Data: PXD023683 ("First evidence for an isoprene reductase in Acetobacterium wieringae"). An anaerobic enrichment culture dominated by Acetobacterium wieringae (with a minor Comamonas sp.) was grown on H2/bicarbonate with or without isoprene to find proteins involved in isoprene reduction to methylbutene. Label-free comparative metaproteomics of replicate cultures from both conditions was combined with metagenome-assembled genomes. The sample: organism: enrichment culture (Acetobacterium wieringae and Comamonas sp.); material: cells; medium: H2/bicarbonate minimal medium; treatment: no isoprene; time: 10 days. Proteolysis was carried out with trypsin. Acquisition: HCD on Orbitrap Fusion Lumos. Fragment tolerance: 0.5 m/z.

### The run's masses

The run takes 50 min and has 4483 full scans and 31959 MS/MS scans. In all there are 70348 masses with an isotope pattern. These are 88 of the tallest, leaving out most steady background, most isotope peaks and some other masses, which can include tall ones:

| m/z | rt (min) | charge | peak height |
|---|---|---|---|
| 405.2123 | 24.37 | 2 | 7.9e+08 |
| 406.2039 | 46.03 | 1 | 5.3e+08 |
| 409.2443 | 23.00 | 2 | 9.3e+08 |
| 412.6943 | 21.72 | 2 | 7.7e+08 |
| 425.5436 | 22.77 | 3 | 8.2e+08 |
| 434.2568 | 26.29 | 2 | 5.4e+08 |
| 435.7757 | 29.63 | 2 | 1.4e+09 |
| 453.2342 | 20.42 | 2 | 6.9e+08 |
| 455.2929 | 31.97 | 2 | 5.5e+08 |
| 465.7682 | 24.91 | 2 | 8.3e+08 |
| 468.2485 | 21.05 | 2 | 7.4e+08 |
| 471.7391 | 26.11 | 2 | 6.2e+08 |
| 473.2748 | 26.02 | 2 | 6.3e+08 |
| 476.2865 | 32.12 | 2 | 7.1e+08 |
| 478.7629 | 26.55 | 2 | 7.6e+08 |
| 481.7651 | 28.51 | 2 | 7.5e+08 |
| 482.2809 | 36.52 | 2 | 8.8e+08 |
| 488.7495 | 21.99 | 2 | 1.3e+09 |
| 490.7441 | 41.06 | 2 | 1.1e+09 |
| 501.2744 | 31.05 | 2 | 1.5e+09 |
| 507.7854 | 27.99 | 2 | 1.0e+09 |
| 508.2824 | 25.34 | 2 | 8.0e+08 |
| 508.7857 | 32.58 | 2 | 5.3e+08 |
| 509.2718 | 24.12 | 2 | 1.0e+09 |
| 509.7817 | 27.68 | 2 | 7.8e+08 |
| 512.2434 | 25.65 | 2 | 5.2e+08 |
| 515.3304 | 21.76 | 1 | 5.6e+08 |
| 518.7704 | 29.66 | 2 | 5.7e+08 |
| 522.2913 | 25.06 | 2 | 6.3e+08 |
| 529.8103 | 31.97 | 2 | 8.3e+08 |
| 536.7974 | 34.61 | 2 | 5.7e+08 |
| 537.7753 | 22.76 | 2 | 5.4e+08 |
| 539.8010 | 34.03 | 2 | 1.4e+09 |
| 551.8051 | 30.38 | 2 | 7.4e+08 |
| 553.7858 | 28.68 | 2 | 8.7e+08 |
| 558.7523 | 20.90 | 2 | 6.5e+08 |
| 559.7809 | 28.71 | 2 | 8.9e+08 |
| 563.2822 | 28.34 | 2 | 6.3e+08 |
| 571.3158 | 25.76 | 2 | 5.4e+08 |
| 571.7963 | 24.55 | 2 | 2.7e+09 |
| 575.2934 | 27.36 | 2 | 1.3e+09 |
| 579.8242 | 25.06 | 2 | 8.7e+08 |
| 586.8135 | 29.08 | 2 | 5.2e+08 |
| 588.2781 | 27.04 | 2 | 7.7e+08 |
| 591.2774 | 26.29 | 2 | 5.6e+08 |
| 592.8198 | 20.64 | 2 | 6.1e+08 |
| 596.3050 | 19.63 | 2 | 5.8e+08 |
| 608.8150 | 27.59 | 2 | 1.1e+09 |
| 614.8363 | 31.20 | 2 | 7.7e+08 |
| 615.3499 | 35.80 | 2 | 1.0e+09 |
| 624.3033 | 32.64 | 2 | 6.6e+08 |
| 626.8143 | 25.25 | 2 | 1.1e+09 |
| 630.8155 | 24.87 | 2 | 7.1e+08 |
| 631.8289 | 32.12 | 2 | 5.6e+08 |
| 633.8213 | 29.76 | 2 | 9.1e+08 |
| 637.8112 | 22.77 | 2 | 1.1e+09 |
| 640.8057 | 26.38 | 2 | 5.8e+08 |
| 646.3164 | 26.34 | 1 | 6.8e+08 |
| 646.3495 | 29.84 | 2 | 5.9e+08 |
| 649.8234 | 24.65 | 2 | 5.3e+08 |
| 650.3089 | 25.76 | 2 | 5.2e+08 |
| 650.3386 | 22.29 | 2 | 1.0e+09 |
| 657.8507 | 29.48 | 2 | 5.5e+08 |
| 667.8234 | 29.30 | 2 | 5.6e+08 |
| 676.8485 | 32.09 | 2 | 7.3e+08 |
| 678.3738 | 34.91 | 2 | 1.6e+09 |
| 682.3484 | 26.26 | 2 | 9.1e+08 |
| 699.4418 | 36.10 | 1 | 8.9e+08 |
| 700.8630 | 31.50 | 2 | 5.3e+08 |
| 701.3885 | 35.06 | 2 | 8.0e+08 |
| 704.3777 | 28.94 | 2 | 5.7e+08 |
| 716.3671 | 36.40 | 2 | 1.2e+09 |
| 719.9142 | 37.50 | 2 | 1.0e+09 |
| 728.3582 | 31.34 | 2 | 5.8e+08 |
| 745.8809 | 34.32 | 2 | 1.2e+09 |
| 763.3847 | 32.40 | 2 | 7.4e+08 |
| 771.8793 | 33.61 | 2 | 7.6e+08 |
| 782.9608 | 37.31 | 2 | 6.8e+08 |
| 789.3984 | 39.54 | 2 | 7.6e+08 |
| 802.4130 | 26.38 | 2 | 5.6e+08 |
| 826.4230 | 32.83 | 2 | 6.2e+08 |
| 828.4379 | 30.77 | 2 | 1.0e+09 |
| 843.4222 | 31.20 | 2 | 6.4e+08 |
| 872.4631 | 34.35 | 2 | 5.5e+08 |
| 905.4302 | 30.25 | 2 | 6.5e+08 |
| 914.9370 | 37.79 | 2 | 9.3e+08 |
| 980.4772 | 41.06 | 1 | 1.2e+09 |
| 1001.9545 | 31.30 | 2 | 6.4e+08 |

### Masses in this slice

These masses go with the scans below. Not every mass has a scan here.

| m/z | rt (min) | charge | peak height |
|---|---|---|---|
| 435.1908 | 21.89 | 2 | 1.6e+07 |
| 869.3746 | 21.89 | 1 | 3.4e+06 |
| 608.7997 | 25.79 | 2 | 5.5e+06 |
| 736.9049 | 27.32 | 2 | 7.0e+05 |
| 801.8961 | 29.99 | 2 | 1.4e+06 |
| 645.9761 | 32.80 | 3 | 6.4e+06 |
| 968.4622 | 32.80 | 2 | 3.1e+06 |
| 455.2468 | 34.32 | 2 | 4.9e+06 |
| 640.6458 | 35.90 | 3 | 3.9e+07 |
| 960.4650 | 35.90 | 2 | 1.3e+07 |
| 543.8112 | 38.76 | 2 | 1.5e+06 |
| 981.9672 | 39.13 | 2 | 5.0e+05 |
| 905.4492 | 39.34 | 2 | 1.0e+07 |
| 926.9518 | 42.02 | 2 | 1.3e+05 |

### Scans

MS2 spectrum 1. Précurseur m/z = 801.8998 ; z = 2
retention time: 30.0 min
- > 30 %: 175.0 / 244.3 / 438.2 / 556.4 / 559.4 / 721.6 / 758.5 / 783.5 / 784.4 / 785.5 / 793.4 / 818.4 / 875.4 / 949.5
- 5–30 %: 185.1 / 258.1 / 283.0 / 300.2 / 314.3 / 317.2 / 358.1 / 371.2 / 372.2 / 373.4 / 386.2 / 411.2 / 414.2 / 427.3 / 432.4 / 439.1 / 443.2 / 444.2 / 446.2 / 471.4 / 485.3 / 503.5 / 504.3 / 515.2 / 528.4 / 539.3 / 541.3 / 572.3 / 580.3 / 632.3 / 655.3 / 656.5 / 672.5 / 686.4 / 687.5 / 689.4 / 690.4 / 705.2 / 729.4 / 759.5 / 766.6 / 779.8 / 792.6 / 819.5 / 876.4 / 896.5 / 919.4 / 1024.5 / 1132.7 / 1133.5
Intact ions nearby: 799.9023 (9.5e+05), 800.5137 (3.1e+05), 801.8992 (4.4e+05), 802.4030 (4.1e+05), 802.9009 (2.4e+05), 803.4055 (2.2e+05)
Ranking: unknown

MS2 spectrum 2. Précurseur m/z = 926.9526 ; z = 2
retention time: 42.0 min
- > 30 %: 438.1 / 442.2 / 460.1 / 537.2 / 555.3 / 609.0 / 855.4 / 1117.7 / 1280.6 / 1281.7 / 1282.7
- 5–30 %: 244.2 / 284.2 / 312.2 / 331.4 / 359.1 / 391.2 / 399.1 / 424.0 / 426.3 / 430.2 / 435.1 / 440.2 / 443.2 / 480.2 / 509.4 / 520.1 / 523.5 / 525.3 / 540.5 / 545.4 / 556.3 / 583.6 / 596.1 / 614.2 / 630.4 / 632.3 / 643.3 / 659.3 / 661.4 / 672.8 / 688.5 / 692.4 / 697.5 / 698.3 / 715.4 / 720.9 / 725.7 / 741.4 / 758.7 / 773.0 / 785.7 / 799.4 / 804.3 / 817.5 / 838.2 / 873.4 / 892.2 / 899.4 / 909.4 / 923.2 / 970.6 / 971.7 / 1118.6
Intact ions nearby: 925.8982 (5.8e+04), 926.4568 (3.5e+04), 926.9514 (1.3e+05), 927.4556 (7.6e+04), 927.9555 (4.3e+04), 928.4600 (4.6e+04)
Ranking:
1) [Carbamyl]-DAETIYFDNPVDVALK [likely, 75%]
2) anything else [unlikely, 25%]
Fragment matches: y3 331.4, y4 430.2, y5 545.4, y7 741.4, y8 855.4, y9 970.6, y10 1117.7, y11 1280.6, y12 2+ 697.5, b3 359.1, b4 460.1, b4-H2O 442.2, b5-H2O 555.3, b4-H2O isotope 443.2, b5-H2O isotope 556.3, y10 isotope 1118.6, y11 isotope 1281.7

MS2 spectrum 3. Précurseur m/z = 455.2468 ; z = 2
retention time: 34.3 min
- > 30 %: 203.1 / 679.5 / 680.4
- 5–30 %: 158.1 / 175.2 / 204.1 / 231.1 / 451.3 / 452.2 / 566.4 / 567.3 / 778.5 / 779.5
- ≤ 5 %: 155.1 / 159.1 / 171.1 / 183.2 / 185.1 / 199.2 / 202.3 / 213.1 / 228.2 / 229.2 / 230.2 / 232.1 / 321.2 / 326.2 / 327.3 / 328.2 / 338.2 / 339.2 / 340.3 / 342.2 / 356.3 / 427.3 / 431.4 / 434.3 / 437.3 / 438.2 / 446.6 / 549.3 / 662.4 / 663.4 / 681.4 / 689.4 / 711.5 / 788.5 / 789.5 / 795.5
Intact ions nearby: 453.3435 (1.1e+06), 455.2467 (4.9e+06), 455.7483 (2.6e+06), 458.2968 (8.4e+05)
Ranking:
1) MVLDLYR [confident, 99%]
Fragment matches: y1 175.2, y2 338.2, y3 451.3, y4 566.4, y5 679.5, y6 778.5, b2 231.1, y1-NH3 158.1, y2-NH3 321.2, y3-NH3 434.3, y4-NH3 549.3, y5-NH3 662.4, a2 203.1, y3 isotope 452.2, y4 isotope 567.3, y5-NH3 isotope 663.4, y5 isotope 680.4, y6 isotope 779.5

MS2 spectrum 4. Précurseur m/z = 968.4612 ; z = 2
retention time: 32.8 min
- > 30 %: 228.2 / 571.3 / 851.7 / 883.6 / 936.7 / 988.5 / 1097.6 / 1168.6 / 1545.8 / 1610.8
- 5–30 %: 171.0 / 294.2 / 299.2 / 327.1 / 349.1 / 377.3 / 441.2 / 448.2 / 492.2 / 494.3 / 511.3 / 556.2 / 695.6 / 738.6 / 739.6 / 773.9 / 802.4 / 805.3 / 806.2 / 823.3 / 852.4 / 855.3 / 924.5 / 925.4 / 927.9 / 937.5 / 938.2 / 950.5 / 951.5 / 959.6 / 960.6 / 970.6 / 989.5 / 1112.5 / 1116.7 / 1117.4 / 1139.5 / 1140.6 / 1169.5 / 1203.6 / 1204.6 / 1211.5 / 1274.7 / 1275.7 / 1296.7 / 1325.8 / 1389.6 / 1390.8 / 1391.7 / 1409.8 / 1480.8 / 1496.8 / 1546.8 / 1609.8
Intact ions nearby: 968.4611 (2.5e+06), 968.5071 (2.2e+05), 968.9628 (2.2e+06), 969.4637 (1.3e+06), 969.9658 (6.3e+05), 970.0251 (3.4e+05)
Ranking:
1) AVGVGYDASKGEFVDM[Oxidation]FK [confident, 99%]
Fragment matches: y2 294.2, y3 441.2, y4 556.2, y6 802.4, y8 988.5, y9 1116.7, y10 1203.6, y11 1274.7, y12 1389.6, y12 2+ 695.6, y14 1609.8, y14 2+ 805.3, y16 2+ 883.6, b2 171.0, b3 228.2, b4 327.1, a4 299.2, precursor-H2O 2+ 959.6, y8 isotope 989.5, y10 isotope 1204.6, y11 isotope 1275.7, y14 isotope 1610.8

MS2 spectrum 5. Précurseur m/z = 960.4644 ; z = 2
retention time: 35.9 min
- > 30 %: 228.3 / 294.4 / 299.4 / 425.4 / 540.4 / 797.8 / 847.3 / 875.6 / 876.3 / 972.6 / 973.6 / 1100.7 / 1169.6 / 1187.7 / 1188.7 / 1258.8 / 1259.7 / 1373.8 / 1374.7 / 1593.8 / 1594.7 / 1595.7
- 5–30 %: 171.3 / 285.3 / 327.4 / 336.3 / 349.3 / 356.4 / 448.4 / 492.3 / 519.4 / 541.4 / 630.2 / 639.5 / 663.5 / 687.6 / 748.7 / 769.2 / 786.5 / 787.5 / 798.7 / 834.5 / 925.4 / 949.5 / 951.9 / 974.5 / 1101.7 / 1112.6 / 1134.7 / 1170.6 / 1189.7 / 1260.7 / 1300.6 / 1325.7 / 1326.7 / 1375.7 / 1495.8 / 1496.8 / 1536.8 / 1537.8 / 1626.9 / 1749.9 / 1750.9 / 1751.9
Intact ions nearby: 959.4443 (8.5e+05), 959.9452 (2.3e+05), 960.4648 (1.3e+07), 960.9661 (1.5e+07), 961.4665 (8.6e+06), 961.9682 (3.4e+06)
Relative to scan 4, the neutral mass is about 15.99 Da lighter. Shared peaks include scan 4's b2, b3, b4 and y2. Shifted by that mass: that scan's y3 to 425.4, y4 to 540.4, y6 to 786.5, y8 to 972.6, y9 to 1100.7.
Ranking:
1) AVGVGYDASKGEFVDMFK [confident, 99%]
Fragment matches: y2 294.4, y3 425.4, y4 540.4, y5 639.5, y6 786.5, y8 972.6, y9 1100.7, y10 1187.7, y11 1258.8, y11 2+ 630.2, y12 1373.8, y12 2+ 687.6, y13 1536.8, y13 2+ 769.2, y14 1593.8, y14 2+ 797.8, y15 2+ 847.3, y16 1749.9, y16 2+ 875.6, y17 2+ 925.4, b2 171.3, b3 228.3, b4 327.4, b12 1134.7, b15 1495.8, b15 2+ 748.7, b16 1626.9, a4 299.4, a5 356.4, a6 519.4, precursor-H2O 2+ 951.9, y4 isotope 541.4, y6 isotope 787.5, y8 isotope 973.6, y9 isotope 1101.7, y10 isotope 1188.7, y11 isotope 1259.7, y12 isotope 1374.7, b15 isotope 1496.8, y13 isotope 1537.8, y14 isotope 1594.7, y16 isotope 1750.9

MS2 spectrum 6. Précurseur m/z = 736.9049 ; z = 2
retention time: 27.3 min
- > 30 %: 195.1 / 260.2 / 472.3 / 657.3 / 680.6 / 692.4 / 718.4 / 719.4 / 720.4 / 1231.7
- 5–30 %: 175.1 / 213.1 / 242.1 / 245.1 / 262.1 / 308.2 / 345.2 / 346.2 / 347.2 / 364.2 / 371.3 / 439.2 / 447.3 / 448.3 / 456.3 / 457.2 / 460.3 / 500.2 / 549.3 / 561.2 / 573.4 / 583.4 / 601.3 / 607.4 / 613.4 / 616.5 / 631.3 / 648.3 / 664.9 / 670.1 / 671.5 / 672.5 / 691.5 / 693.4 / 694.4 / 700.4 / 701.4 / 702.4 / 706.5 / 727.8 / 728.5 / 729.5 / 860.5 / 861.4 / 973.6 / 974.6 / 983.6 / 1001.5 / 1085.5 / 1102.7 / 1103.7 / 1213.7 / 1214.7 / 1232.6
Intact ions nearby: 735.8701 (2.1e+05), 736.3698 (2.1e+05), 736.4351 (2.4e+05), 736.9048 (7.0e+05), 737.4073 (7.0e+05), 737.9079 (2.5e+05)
Ranking:
1) IKEELMKEPDIK [confident, 99%]
Fragment matches: y2 260.2, y4 472.3, y5 601.3, y6 729.5, y7 860.5, y8 973.6, y9 1102.7, y10 1231.7, y10 2+ 616.5, y11 2+ 680.6, b2 242.1, b3 371.3, b4 500.2, b5 613.4, b8 1001.5, b10 1213.7, y5-H2O 583.4, y9-NH3 1085.5, b8-H2O 983.6, b10 2+ or y10-H2O 2+ 607.4, precursor-H2O 2+ 727.8, y7 isotope 861.4, y9 isotope 1103.7, b10 isotope 1214.7, y10 isotope 1232.6

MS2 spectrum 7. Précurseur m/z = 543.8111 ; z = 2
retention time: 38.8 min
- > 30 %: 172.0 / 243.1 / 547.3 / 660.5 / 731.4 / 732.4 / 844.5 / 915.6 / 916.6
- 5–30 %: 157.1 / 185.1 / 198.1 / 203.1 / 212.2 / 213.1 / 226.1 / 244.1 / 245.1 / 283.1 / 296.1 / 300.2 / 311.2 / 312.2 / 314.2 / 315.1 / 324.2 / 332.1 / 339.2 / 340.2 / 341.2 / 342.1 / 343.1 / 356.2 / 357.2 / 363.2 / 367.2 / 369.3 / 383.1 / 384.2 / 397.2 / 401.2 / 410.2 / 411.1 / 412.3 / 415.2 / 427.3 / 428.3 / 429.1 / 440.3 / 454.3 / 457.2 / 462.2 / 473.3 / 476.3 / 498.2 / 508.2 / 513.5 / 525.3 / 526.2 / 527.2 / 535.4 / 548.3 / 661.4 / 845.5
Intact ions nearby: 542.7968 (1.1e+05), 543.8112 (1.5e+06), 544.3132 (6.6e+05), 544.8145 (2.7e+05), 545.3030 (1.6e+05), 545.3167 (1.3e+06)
Ranking:
1) [Carbamyl]-QALALALSEK [probable, 85%]
2) anything else [unlikely, 15%]
Fragment matches: y3 363.2, y4 476.3, y5 547.3, y6 660.5, y7 731.4, y8 844.5, y9 915.6, b1 172.0, b2 243.1, b3 356.2, b4 427.3, b2-NH3 226.1, b3-NH3 339.2, b4-NH3 410.2, y5 isotope 548.3, y6 isotope 661.4, y7 isotope 732.4, y8 isotope 845.5, y9 isotope 916.6

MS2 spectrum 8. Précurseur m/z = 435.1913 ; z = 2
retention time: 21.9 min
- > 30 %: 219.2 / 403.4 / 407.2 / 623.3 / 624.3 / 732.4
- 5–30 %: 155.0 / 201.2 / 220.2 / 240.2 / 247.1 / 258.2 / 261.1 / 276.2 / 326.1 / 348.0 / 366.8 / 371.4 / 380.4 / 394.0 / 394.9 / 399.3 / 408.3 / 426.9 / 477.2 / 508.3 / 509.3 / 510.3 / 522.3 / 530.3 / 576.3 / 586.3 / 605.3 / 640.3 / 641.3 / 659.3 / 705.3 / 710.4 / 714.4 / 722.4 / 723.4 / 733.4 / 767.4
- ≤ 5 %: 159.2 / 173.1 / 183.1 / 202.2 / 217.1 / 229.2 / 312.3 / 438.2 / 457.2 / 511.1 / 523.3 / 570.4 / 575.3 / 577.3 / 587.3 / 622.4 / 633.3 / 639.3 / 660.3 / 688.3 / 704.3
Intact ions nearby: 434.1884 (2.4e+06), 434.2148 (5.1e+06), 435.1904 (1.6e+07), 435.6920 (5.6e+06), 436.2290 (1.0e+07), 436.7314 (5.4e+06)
Ranking:
1) M[Oxidation]VTDMEK [confident, 98%]
Fragment matches: y2 276.2, y3 407.2, y4 522.3, y5 623.3, y6 722.4, b2 247.1, b3 348.0, y2-H2O 258.2, y5-H2O 605.3, y6-H2O 704.3, b2-H2O 229.2, b5-H2O 576.3, a2 219.2, y3 isotope 408.3, y4 isotope 523.3, y5 isotope 624.3

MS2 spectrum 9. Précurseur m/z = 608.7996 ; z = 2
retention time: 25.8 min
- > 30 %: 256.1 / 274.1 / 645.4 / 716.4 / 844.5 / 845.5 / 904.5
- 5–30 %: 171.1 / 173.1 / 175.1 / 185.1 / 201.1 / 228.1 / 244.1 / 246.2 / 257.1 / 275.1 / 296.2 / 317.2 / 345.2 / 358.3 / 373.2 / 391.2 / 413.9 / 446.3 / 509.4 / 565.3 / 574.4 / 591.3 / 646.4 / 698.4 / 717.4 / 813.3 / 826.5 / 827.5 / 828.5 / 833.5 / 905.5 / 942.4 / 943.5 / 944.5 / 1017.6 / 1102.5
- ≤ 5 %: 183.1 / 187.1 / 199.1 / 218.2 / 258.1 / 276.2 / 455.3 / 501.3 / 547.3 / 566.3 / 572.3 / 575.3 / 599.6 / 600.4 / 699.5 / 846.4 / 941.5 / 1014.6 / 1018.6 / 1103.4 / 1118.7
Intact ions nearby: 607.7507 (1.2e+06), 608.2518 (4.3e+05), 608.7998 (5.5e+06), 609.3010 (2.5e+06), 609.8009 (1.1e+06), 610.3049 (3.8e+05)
Ranking:
1) DSAVQAAQEAAR [confident, 99%]
Fragment matches: y3 317.2, y4 446.3, y5 574.4, y6 645.4, y7 716.4, y8 844.5, y9 943.5, b3 274.1, b4 373.2, b5 501.3, b6 572.3, y2-H2O 228.1, y7-H2O 698.4, y8-H2O 826.5, y8-NH3 827.5, y8-H2O 2+ 413.9, b2-H2O 185.1, b3-H2O 256.1, a4 345.2, y5 isotope 575.3, y6 isotope 646.4, y7 isotope 717.4, y8-NH3 isotope 828.5, y8 isotope 845.5, y9 isotope 944.5

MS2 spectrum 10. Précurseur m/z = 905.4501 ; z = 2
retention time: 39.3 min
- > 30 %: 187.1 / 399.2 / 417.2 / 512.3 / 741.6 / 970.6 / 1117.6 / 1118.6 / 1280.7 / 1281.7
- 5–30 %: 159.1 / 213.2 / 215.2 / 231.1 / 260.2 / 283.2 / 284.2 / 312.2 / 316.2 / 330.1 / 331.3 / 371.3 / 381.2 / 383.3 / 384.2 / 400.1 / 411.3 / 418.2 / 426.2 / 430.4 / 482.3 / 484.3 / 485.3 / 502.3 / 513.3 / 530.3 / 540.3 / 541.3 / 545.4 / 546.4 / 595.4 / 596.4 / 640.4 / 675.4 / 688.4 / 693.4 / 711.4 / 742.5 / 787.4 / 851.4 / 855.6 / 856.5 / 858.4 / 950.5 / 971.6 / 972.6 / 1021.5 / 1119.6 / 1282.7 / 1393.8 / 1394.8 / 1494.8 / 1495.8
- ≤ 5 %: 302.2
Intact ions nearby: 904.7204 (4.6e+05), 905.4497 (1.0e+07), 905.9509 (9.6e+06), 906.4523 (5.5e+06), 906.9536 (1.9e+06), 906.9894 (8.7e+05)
Ranking:
1) DAETIYFDNPVDVALK [confident, 99%]
Fragment matches: y2 260.2, y3 331.3, y4 430.4, y5 545.4, y7 741.6, y8 855.6, y9 970.6, y10 1117.6, y11 1280.7, y12 1393.8, y13 1494.8, b2 187.1, b3 316.2, b4 417.2, b5 530.3, b6 693.4, y12-H2O 2+ 688.4, b4-H2O 399.2, b5-H2O 512.3, b6-H2O 675.4, a2 159.1, a5 502.3, b4-H2O isotope 400.1, b4 isotope 418.2, b5-H2O isotope 513.3, y5 isotope 546.4, y7 isotope 742.5, y8 isotope 856.5, y9 isotope 971.6, y10 isotope 1118.6, y11 isotope 1281.7, y12 isotope 1394.8, y13 isotope 1495.8

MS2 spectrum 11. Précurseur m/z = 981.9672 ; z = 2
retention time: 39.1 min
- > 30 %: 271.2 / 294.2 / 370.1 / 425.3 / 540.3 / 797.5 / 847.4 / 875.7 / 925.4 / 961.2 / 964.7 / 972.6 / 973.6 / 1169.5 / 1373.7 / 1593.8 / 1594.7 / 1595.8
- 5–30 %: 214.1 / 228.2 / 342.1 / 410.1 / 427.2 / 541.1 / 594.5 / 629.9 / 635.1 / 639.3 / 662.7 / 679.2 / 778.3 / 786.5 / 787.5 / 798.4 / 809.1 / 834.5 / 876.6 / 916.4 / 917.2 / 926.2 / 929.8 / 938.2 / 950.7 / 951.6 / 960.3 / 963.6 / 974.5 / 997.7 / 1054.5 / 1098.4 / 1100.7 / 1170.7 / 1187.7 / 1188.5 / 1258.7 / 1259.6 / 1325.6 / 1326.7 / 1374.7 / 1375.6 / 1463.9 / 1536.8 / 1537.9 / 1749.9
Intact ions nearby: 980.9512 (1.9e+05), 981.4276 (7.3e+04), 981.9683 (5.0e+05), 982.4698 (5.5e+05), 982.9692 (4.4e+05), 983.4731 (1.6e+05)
Relative to scan 5, this peptide measures about 43.01 Da heavier. The peaks in common include scan 5's y11 2+, y12, y13, y14, y14 2+, y16, y16 2+ and y17 2+. Shifted by that mass: that scan's b2 to 214.1, b3 to 271.2.
Ranking:
1) [Carbamyl]-AVGVGYDASKGEFVDMFK [probable, 85%]
2) anything else [unlikely, 15%]
Fragment matches: y2 294.2, y3 425.3, y4 540.3, y5 639.3, y6 786.5, y8 972.6, y9 1100.7, y10 1187.7, y10 2+ 594.5, y11 1258.7, y11 2+ 629.9, y12 1373.7, y13 1536.8, y14 1593.8, y14 2+ 797.5, y16 1749.9, y16 2+ 875.7, y17 2+ 925.4, b2 214.1, b3 271.2, b5 427.2, a10 963.6, y10 isotope 1188.5, y11 isotope 1259.6, y12 isotope 1374.7, y13 isotope 1537.9, y14 isotope 1594.7

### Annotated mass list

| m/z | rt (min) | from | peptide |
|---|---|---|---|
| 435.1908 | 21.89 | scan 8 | M[Oxidation]VTDMEK |
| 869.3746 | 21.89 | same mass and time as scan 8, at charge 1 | M[Oxidation]VTDMEK |
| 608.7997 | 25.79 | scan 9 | DSAVQAAQEAAR |
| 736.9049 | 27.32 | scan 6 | IKEELMKEPDIK |
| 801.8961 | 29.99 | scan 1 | unknown |
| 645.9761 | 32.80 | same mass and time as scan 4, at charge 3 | AVGVGYDASKGEFVDM[Oxidation]FK |
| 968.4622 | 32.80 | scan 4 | AVGVGYDASKGEFVDM[Oxidation]FK |
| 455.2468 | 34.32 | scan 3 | MVLDLYR |
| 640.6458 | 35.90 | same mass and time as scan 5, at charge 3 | AVGVGYDASKGEFVDMFK |
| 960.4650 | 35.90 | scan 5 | AVGVGYDASKGEFVDMFK |
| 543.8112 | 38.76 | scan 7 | [Carbamyl]-QALALALSEK |
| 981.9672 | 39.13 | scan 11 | [Carbamyl]-AVGVGYDASKGEFVDMFK |
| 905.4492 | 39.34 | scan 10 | DAETIYFDNPVDVALK |
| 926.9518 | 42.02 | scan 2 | [Carbamyl]-DAETIYFDNPVDVALK (uncertain) |